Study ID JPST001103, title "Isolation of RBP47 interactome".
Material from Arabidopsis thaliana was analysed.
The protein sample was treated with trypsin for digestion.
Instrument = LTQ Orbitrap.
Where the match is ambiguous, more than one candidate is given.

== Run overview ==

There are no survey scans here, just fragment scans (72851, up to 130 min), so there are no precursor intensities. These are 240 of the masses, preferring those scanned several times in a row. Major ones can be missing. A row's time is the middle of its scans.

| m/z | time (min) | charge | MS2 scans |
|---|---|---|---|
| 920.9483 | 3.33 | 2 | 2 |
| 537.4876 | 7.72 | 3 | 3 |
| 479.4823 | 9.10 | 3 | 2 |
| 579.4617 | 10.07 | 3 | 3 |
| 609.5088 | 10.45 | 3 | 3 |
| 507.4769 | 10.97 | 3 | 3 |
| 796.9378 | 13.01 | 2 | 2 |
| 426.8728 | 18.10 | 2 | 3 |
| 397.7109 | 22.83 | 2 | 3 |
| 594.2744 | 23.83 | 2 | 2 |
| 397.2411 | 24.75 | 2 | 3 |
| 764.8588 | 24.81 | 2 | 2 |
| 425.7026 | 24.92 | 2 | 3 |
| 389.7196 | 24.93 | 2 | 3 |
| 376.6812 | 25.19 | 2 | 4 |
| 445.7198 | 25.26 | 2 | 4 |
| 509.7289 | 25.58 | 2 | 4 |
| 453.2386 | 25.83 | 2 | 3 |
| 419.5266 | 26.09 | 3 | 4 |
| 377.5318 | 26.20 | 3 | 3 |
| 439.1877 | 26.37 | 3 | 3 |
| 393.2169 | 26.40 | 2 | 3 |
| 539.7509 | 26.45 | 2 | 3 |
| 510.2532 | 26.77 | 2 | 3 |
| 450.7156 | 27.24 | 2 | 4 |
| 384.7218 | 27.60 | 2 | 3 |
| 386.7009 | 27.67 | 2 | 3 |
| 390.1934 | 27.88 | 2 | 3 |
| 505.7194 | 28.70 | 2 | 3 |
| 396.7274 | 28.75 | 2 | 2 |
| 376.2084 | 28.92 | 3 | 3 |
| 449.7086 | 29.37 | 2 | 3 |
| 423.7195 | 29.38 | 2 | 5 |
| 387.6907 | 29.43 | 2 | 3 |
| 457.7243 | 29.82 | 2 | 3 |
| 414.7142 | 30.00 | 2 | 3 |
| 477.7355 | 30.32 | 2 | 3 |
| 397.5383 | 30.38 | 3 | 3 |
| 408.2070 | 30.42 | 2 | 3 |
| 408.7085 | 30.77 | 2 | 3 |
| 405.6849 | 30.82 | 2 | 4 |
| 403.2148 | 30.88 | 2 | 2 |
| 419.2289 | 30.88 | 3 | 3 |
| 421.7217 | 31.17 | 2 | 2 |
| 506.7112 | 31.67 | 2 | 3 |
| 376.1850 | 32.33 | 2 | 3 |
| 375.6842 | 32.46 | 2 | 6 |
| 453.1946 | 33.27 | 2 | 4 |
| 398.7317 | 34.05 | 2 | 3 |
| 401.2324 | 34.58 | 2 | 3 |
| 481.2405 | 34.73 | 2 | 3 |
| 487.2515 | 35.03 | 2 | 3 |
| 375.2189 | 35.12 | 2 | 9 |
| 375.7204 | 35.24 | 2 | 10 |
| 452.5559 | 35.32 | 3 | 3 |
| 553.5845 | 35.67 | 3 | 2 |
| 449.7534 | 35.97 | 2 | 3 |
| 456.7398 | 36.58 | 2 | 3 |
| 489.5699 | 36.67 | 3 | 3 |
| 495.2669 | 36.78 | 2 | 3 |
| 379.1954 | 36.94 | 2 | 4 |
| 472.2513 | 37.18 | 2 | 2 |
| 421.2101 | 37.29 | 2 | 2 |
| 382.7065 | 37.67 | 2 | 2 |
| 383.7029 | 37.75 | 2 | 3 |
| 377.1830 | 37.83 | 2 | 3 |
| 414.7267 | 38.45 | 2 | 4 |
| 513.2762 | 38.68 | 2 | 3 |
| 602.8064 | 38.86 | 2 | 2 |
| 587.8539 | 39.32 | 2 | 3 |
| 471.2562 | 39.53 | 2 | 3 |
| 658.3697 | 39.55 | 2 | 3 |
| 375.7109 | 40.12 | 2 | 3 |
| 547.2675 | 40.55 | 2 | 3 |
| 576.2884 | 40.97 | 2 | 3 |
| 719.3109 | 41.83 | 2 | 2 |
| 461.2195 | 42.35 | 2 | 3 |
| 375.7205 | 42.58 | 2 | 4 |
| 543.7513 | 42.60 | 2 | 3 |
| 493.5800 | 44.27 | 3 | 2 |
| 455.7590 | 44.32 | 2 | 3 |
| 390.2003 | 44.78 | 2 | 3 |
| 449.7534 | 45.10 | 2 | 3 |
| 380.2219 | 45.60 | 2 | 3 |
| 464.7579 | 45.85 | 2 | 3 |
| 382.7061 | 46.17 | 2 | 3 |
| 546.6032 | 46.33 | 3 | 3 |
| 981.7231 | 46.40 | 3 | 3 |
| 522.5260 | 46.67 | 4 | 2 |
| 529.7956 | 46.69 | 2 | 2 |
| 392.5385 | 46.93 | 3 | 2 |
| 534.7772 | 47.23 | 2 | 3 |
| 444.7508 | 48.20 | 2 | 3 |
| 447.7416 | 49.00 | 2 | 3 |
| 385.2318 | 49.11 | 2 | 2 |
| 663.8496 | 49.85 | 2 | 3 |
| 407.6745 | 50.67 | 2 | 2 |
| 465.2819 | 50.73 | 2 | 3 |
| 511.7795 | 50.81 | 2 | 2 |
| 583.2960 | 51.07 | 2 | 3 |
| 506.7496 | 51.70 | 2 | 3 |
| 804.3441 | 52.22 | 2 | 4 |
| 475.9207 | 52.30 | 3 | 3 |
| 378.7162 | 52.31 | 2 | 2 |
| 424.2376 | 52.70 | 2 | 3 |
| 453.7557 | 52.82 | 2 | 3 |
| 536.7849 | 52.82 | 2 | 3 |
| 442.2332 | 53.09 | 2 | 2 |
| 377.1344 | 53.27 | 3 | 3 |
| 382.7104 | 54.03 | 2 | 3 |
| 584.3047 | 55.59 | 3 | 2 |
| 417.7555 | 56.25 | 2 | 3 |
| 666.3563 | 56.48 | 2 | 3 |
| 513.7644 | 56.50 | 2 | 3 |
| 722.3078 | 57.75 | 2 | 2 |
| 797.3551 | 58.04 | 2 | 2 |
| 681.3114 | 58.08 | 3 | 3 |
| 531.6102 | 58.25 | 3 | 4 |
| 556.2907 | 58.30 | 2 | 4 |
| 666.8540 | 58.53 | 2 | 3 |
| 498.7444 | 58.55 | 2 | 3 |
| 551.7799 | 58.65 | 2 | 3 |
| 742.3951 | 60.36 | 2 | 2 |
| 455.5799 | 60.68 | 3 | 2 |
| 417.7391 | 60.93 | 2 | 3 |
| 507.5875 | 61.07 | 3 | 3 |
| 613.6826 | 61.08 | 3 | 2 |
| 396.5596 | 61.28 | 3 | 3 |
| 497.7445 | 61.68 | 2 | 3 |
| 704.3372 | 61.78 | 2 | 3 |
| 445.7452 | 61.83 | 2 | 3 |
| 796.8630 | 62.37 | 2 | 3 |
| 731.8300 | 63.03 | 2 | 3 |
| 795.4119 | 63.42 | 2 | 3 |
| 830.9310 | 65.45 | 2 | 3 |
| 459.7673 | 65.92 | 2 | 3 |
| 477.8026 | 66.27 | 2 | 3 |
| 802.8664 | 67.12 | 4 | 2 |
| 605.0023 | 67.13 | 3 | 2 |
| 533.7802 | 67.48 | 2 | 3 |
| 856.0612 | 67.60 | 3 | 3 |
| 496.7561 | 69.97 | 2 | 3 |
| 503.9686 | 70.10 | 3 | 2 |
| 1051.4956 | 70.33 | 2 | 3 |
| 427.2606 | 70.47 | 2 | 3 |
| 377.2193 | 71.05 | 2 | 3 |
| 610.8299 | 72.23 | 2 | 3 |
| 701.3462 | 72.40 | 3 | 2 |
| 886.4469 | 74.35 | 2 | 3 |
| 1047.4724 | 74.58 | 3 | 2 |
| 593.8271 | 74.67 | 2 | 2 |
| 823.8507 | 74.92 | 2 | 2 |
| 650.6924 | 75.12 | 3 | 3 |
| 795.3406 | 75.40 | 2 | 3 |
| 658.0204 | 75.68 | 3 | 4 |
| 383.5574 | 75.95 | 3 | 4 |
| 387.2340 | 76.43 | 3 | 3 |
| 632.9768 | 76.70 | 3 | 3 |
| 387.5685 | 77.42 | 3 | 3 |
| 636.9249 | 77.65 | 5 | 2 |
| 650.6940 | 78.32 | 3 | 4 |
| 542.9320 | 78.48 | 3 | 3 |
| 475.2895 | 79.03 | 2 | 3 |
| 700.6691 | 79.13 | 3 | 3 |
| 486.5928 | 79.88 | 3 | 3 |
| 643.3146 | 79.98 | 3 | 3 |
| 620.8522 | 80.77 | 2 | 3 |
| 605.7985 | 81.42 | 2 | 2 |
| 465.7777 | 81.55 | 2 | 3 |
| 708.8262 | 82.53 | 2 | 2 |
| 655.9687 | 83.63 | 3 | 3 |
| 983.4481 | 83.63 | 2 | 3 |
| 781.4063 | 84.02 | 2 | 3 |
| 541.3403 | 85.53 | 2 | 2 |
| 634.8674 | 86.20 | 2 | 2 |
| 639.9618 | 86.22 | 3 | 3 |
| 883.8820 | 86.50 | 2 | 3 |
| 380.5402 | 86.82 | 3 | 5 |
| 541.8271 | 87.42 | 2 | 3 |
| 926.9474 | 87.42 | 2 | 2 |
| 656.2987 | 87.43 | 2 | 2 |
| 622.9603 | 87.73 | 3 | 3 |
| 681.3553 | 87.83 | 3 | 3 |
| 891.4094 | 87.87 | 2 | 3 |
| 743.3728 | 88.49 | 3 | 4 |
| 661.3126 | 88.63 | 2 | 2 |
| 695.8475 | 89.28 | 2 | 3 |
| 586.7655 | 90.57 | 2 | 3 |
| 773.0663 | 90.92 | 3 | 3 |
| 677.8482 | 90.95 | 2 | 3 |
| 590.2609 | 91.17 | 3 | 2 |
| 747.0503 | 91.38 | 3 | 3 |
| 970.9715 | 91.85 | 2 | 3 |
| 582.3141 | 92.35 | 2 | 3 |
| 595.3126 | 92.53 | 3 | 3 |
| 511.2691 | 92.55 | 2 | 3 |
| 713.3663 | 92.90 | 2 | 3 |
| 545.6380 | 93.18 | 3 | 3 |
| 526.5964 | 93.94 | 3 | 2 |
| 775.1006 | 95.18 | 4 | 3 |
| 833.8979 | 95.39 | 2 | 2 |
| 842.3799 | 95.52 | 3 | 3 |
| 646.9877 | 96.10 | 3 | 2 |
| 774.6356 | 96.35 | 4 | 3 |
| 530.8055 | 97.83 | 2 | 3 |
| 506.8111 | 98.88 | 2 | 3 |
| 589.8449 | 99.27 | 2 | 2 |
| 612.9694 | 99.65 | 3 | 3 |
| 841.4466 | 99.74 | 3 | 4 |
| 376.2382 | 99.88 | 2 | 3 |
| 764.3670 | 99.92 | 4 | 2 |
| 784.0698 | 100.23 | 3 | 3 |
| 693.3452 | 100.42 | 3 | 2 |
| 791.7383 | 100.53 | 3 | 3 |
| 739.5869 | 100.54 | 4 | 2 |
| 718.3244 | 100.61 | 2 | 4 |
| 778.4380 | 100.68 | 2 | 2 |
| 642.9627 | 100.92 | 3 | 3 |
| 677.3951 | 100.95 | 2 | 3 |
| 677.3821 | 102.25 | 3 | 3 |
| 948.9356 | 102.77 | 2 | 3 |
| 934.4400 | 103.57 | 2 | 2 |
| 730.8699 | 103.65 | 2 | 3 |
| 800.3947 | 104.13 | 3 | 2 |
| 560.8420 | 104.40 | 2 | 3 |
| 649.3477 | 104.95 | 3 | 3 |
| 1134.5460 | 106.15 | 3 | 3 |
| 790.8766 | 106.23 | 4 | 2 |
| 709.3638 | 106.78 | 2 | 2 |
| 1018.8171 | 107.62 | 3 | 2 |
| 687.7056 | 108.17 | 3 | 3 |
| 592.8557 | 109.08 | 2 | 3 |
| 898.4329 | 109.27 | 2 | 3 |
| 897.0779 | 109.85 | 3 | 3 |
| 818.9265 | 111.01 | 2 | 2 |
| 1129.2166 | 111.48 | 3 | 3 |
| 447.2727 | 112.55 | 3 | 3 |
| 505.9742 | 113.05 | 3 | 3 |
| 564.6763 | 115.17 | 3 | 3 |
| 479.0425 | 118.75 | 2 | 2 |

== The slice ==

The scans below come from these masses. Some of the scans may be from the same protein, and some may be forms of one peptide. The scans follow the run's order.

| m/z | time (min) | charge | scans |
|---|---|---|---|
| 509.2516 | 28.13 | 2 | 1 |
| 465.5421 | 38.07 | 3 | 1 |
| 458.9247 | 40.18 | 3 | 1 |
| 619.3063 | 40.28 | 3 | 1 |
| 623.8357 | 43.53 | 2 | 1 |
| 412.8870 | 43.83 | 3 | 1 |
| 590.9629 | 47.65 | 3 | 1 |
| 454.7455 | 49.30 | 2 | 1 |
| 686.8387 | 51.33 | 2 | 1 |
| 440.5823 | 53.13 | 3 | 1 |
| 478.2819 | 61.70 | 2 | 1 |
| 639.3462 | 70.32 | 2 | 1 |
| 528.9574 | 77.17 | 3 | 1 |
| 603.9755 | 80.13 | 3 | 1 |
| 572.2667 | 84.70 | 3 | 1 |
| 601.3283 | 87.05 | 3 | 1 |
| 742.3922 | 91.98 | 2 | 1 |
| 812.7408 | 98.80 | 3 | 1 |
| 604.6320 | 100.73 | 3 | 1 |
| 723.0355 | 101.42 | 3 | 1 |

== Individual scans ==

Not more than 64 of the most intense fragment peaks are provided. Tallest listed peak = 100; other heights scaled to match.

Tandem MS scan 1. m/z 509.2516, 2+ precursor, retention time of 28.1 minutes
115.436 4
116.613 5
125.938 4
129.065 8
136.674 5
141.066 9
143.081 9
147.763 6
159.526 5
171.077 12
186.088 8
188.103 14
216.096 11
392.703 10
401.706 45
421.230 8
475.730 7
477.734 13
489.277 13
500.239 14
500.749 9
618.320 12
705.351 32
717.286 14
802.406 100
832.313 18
Match: NTPSESVQR [99%]
Peak assignments: 489.277 -> y4, 618.320 -> y5, 705.351 -> y6, 802.406 -> y7, 401.706 -> y7^2+, 216.096 -> b2, 392.703 -> y7-H2O^2+, 188.103 -> a2

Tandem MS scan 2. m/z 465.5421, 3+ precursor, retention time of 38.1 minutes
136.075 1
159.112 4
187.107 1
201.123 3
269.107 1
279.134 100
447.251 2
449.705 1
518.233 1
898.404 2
Match: DLMHHEDDQVR [60%]
Peak assignments: 898.404 -> y7, 449.705 -> y7^2+, 518.233 -> y8^2+, 201.123 -> a2

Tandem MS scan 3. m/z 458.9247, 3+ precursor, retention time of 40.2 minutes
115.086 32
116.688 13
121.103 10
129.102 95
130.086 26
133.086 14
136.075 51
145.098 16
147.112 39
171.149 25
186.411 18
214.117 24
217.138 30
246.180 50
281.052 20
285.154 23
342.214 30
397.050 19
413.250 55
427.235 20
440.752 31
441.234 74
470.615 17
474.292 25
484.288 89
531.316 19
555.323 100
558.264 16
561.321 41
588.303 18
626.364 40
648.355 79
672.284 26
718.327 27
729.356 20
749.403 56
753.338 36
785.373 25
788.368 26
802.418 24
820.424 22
Match: KAAAAAAATSSVEVK [99%]
Peak assignments: 147.112 -> y1, 246.180 -> y2, 474.292 -> y4, 561.321 -> y5, 648.355 -> y6, 749.403 -> y7, 342.214 -> b4, 413.250 -> b5, 484.288 -> b6, 555.323 -> b7, 626.364 -> b8, 129.102 -> y1-H2O, 130.086 -> y1-NH3, 214.117 -> int(AAA), 285.154 -> int(AAAA)

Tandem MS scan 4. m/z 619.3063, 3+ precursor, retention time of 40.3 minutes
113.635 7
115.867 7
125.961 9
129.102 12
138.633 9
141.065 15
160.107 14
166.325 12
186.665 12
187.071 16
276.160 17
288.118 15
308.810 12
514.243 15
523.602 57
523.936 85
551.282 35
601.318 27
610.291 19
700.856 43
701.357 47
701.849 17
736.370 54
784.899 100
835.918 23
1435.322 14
Match: GETPAAERPASSTPVEEK [90%]
Peak assignments: 276.160 -> y2, 601.318 -> y5, 700.856 -> y13^2+, 736.370 -> y14^2+, 784.899 -> y15^2+, 523.602 -> y15^3+, 187.071 -> b2, 288.118 -> b3, 129.102 -> y1-H2O, 514.243 -> y10-NH3^2+, 523.936 -> y15^3+ isotope, 701.357 -> y13^2+ isotope

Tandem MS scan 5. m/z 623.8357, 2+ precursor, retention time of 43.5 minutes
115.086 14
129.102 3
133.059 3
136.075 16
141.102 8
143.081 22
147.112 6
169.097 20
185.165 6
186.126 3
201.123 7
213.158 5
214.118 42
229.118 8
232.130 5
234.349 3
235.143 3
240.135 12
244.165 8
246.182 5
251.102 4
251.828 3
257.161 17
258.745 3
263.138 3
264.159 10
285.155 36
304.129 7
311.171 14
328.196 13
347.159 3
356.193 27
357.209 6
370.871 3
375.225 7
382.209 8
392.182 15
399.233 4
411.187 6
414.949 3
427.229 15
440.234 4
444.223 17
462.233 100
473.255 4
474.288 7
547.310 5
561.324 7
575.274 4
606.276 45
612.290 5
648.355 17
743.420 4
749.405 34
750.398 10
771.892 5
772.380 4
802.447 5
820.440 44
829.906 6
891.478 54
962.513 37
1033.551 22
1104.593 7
Relative to scan 3, the neutral mass is about 128.10 Da lighter. The peaks in common include scan 3's y1, y2, y4, y5, y6 and y7. Shifted by that mass: that scan's b4 to 214.118 (b3 here), b5 to 285.155 (b4 here), b6 to 356.193 (b5 here), b7 to 427.229 (b6 here).
Match: AAAAAAATSSVEVK [99%]
Peak assignments: 147.112 -> y1, 246.182 -> y2, 375.225 -> y3, 474.288 -> y4, 561.324 -> y5, 648.355 -> y6, 749.405 -> y7, 820.440 -> y8, 891.478 -> y9, 962.513 -> y10, 1033.551 -> y11, 1104.593 -> y12, 143.081 -> b2, 214.118 -> b3, 285.155 -> b4, 356.193 -> b5, 427.229 -> b6, 129.102 -> y1-H2O, 357.209 -> y3-H2O, 115.086 -> a2, 186.126 -> a3, 257.161 -> a4, 328.196 -> a5, 399.233 -> a6, 201.123 -> int(VE-CO), 229.118 -> int(VE), 347.159 -> int(ATSS)

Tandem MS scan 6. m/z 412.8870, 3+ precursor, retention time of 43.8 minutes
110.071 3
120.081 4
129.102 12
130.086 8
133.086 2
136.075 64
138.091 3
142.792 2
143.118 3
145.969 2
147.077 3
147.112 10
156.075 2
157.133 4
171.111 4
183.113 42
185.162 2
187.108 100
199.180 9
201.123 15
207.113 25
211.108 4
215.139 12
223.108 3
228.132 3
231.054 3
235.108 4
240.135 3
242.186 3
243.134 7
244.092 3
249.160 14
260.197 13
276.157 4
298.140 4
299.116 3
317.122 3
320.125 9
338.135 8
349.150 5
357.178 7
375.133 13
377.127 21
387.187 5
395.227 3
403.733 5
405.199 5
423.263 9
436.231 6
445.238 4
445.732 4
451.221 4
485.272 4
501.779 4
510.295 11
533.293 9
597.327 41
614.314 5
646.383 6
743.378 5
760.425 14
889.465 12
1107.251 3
Match: AYIENIKEEK [99%]
Peak assignments: 147.112 -> y1, 276.157 -> y2, 405.199 -> y3, 533.293 -> y4, 646.383 -> y5, 760.425 -> y6, 889.465 -> y7, 445.238 -> y7^2+, 501.779 -> y8^2+, 235.108 -> b2, 129.102 -> y1-H2O, 130.086 -> y1-NH3, 387.187 -> y3-H2O, 436.231 -> y7-H2O^2+, 207.113 -> a2, 357.178 -> int(IEN), 485.272 -> int(ENIK), 136.075 -> immonium Y

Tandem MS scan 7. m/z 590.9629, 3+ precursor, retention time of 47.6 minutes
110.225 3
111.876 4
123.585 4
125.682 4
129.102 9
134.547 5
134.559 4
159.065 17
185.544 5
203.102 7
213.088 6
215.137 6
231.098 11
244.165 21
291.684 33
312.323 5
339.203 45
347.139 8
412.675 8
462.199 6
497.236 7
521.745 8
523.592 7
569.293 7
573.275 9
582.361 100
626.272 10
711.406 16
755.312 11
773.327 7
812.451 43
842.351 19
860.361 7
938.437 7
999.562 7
Match: EEKQEESVTEPLQPK [90%]
Peak assignments: 244.165 -> y2, 582.361 -> y5, 291.684 -> y5^2+, 711.406 -> y6, 812.451 -> y7, 773.327 -> b6, 860.361 -> b7, 129.102 -> y1-H2O, 497.236 -> b4-H2O, 626.272 -> b5-H2O, 842.351 -> b7-H2O, 231.098 -> a2, 339.203 -> int(PLQ)

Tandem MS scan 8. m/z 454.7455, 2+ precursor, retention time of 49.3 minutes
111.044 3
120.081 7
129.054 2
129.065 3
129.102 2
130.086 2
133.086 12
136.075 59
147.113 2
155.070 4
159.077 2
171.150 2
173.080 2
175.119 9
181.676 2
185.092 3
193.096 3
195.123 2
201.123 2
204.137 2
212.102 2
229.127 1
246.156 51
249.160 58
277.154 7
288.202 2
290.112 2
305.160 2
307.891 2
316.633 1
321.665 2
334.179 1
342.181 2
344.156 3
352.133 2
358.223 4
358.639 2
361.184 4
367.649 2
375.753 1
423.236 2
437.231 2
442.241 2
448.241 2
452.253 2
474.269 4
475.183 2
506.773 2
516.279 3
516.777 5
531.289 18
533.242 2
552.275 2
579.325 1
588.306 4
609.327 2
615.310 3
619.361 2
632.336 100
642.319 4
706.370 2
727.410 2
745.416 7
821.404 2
Match: YITGLDAR [99%]
Peak assignments: 175.119 -> y1, 246.156 -> y2, 361.184 -> y3, 474.269 -> y4, 531.289 -> y5, 632.336 -> y6, 745.416 -> y7, 277.154 -> b2, 229.127 -> y2-NH3, 344.156 -> y3-NH3, 615.310 -> y6-NH3, 727.410 -> y7-H2O, 249.160 -> a2, 159.077 -> int(TG), 136.075 -> immonium Y

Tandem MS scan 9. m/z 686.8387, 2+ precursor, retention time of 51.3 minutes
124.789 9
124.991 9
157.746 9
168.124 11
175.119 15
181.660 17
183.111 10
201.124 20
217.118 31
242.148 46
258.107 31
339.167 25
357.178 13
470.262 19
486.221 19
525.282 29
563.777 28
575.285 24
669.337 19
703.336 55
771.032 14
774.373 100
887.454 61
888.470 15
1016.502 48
Match: EVQELAQEAAER [99%]
Peak assignments: 175.119 -> y1, 575.285 -> y5, 703.336 -> y6, 774.373 -> y7, 887.454 -> y8, 1016.502 -> y9, 357.178 -> b3, 486.221 -> b4, 563.777 -> y10-H2O^2+, 339.167 -> b3-H2O, 201.124 -> a2, 258.107 -> int(QE), 470.262 -> int(VQEL)

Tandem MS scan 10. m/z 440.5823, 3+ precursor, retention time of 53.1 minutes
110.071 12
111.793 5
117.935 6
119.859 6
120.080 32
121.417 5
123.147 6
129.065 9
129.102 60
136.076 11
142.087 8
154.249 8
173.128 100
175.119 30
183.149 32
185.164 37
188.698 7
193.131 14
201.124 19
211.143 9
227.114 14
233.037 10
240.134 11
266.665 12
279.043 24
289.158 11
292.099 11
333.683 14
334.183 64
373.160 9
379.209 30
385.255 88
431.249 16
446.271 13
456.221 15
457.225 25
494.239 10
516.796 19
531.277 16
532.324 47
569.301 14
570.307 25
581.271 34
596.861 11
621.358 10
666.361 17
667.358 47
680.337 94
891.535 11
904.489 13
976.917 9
Match: SSLKDEKFPLR [99%]
Peak assignments: 175.119 -> y1, 385.255 -> y3, 193.131 -> y3^2+, 532.324 -> y4, 266.665 -> y4^2+, 904.489 -> y7, 516.796 -> y8^2+, 531.277 -> b5, 120.080 -> immonium F

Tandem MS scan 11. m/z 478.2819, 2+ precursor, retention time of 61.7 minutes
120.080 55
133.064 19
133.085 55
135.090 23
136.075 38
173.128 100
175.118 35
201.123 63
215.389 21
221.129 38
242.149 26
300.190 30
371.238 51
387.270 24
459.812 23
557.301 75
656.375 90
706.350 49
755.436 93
Match: SLVVADVPR [99%]
Peak assignments: 175.118 -> y1, 371.238 -> y3, 557.301 -> y5, 656.375 -> y6, 755.436 -> y7, 201.123 -> b2, 300.190 -> b3, 173.128 -> a2

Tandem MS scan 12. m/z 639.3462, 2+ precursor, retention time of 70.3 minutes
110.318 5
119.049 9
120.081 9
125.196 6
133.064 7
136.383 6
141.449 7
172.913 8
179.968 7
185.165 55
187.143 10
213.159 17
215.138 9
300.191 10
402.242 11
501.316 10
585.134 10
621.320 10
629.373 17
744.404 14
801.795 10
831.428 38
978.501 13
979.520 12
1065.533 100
Match: LVSFSDQVGAVR [99%]
Peak assignments: 402.242 -> y4, 501.316 -> y5, 629.373 -> y6, 744.404 -> y7, 831.428 -> y8, 978.501 -> y9, 1065.533 -> y10, 213.159 -> b2, 300.191 -> b3, 185.165 -> a2, 120.081 -> immonium F

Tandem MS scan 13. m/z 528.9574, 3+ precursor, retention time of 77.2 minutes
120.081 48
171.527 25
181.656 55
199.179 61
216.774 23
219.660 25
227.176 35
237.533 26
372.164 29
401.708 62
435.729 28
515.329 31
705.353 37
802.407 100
Against scan 1, the neutral mass is about 567.36 Da heavier. The peaks in common include scan 1's y6, y7 and y7^2+.
Match: LLEVLNTPSESVQR [60%]
Peak assignments: 705.353 -> y6, 802.407 -> y7, 401.708 -> y7^2+, 227.176 -> b2, 199.179 -> a2

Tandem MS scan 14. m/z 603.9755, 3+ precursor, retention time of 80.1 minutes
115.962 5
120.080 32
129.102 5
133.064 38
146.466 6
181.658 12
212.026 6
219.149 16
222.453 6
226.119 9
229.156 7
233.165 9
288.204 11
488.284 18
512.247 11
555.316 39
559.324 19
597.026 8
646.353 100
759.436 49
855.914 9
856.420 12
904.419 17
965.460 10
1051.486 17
Match: VFDKDQNGFISAAELR [90%]
Peak assignments: 288.204 -> y2, 488.284 -> y4, 559.324 -> y5, 646.353 -> y6, 759.436 -> y7, 904.419 -> b8, 1051.486 -> b9, 219.149 -> a2, 120.080 -> immonium F

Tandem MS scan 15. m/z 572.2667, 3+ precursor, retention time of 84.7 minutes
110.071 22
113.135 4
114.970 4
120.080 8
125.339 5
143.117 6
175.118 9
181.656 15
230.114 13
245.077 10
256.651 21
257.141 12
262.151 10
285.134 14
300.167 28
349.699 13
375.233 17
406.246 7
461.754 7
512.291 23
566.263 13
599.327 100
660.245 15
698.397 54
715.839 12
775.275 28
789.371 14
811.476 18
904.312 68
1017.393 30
Match: HFDMEDELVSHISR [99%]
Peak assignments: 175.118 -> y1, 262.151 -> y2, 375.233 -> y3, 512.291 -> y4, 256.651 -> y4^2+, 599.327 -> y5, 300.167 -> y5^2+, 698.397 -> y6, 349.699 -> y6^2+, 811.476 -> y7, 406.246 -> y7^2+, 715.839 -> y12^2+, 789.371 -> y13^2+, 285.134 -> b2, 660.245 -> b5, 775.275 -> b6, 904.312 -> b7, 1017.393 -> b8, 461.754 -> y8-H2O^2+, 257.141 -> a2, 566.263 -> prec-H2O^3+, 245.077 -> int(ED), 110.071 -> immonium H, 120.080 -> immonium F

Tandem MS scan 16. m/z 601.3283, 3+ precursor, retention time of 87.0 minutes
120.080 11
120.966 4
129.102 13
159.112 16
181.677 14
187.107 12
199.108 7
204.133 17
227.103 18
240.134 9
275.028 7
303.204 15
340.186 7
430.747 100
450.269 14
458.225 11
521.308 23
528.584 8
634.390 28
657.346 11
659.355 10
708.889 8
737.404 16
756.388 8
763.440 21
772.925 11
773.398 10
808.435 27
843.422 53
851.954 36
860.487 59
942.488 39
Match: VSAAGVKDDVPEIAFVGK [99%]
Peak assignments: 204.133 -> y2, 303.204 -> y3, 450.269 -> y4, 521.308 -> y5, 634.390 -> y6, 763.440 -> y7, 860.487 -> y8, 430.747 -> y8^2+, 659.355 -> y12^2+, 708.889 -> y13^2+, 737.404 -> y14^2+, 772.925 -> y15^2+, 808.435 -> y16^2+, 851.954 -> y17^2+, 187.107 -> b2, 843.422 -> b9, 942.488 -> b10, 129.102 -> y1-H2O, 240.134 -> b3-H2O, 159.112 -> a2, 199.108 -> int(PE-CO), 227.103 -> int(PE), 340.186 -> int(PEI), 458.225 -> int(VKDD), 120.080 -> immonium F

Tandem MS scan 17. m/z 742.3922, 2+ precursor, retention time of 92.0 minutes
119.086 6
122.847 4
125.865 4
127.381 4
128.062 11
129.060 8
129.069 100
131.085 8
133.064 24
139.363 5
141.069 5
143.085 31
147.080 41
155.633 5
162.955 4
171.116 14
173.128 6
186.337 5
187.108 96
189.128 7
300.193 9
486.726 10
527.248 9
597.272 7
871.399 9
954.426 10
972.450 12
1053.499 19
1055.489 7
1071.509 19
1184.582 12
Match: LSHEEFQTVILPA [90%]
Peak assignments: 187.108 -> y2, 300.193 -> y3, 871.399 -> b7, 972.450 -> b8, 486.726 -> b8^2+, 1071.509 -> b9, 1184.582 -> b10, 954.426 -> b8-H2O, 1053.499 -> b9-H2O, 527.248 -> b9-H2O^2+, 173.128 -> a2

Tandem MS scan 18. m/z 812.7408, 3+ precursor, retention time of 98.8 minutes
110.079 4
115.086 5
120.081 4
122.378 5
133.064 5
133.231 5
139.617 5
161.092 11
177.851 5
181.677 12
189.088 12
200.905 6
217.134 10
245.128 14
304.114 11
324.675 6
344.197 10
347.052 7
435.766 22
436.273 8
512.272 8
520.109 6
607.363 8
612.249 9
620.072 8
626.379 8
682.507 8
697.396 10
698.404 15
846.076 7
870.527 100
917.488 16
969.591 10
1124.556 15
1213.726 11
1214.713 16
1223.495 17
Match: TSDADNPADHQAPFVPSVEVLVK [60%]
Peak assignments: 870.527 -> y8, 435.766 -> y8^2+, 969.591 -> y9, 1213.726 -> y11, 607.363 -> y11^2+, 1124.556 -> y21^2+, 189.088 -> b2, 304.114 -> b3, 1223.495 -> b12, 612.249 -> b12^2+, 698.404 -> y13-NH3^2+, 161.092 -> a2, 217.134 -> int(PF-CO), 245.128 -> int(PF), 344.197 -> int(PFV), 512.272 -> int(PSVEV), 120.081 -> immonium F

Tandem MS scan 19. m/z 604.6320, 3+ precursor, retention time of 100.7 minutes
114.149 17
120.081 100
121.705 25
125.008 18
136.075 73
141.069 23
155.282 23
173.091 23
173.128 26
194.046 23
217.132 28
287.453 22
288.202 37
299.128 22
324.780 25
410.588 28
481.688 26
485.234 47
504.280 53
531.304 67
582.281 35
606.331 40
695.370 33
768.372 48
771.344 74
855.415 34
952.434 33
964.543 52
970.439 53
Match: QNLEPLFDSYTSELR [99%]
Peak assignments: 288.202 -> y2, 504.280 -> y4, 768.372 -> y6, 855.415 -> y7, 970.439 -> y8, 485.234 -> b4, 582.281 -> b5, 695.370 -> b6, 952.434 -> y8-H2O, 120.081 -> immonium F, 136.075 -> immonium Y

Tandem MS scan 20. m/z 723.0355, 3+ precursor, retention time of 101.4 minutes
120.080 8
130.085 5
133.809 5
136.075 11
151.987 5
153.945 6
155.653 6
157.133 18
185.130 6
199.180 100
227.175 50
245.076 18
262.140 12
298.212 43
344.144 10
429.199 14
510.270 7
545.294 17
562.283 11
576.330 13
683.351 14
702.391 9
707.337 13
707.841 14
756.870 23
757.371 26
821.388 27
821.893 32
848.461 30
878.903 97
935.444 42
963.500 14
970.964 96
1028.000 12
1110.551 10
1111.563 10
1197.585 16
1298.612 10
Match: LIAIDEVDTSFDFRPSVDK [99%]
Peak assignments: 262.140 -> y2, 545.294 -> y5, 848.461 -> y7, 1110.551 -> y9, 1197.585 -> y10, 707.337 -> y12^2+, 756.870 -> y13^2+, 821.388 -> y14^2+, 878.903 -> y15^2+, 935.444 -> y16^2+, 970.964 -> y17^2+, 227.175 -> b2, 298.212 -> b3, 130.085 -> y1-NH3, 199.180 -> a2, 157.133 -> int(IA-CO), 185.130 -> int(IA), 245.076 -> int(DE), 344.144 -> int(DEV), 429.199 -> int(AIDE), 120.080 -> immonium F, 707.841 -> y12^2+ isotope, 757.371 -> y13^2+ isotope, 821.893 -> y14^2+ isotope, 1111.563 -> y9 isotope

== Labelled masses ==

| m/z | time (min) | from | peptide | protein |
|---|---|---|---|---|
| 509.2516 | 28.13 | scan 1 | NTPSESVQR | ILA |
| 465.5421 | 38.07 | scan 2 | DLMHHEDDQVR (uncertain) | ILA, if the peptide is right |
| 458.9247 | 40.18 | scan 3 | KAAAAAAATSSVEVK | Eukaryotic translation initiation factor 5B (A0A7G2E3E1) |
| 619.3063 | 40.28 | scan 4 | GETPAAERPASSTPVEEK | Eukaryotic translation initiation factor 5B (A0A7G2E3E1) |
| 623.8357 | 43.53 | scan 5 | AAAAAAATSSVEVK | Eukaryotic translation initiation factor 5B (A0A7G2E3E1) |
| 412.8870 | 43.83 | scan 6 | AYIENIKEEK | Eukaryotic translation initiation factor 5B (A0A7G2E3E1) |
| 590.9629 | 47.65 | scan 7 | EEKQEESVTEPLQPK | Eukaryotic translation initiation factor 5B (A0A7G2E3E1) |
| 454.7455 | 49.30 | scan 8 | YITGLDAR | ILA |
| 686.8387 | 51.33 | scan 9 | EVQELAQEAAER | ILA |
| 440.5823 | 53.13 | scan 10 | SSLKDEKFPLR | ILA |
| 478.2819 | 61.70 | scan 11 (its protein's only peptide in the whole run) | SLVVADVPR | hypothetical protein (A0A7G2ED07) (rests on one peptide) |
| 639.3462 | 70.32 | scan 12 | LVSFSDQVGAVR | ILA |
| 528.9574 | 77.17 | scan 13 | LLEVLNTPSESVQR (uncertain) | ILA, if the peptide is right |
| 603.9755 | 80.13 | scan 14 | VFDKDQNGFISAAELR | CAM1 (or a close relative) |
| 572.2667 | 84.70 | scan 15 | HFDMEDELVSHISR | Eukaryotic translation initiation factor 5B (A0A7G2E3E1) |
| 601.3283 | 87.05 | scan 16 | VSAAGVKDDVPEIAFVGK | Eukaryotic translation initiation factor 5B (A0A7G2E3E1) |
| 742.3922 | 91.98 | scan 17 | LSHEEFQTVILPA | ILA |
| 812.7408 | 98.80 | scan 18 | TSDADNPADHQAPFVPSVEVLVK (uncertain) | ILA, if the peptide is right |
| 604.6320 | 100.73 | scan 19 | QNLEPLFDSYTSELR | - |
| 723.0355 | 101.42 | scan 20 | LIAIDEVDTSFDFRPSVDK | ILA |

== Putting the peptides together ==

- Scans 1, 8, 9, 10, 12, 17 and 20: 7 peptides of Protein ILITYHIA (ILA, F4I893). These scans cover residues 360-372, 1036-1054, 1372-1380, 1488-1499, 2157-2168, 2547-2557 and 2668-2675 of its 2696 residues. Scans 2, 13 and 18 may belong here too.
- Scans 3, 4, 5, 6, 7, 15 and 16: 7 peptides of Eukaryotic translation initiation factor 5B (AT9943_LOCUS5686, A0A7G2E3E1). These scans cover residues 86-103, 311-328, 367-396, 1145-1154 and 1249-1262 of its 1311 residues.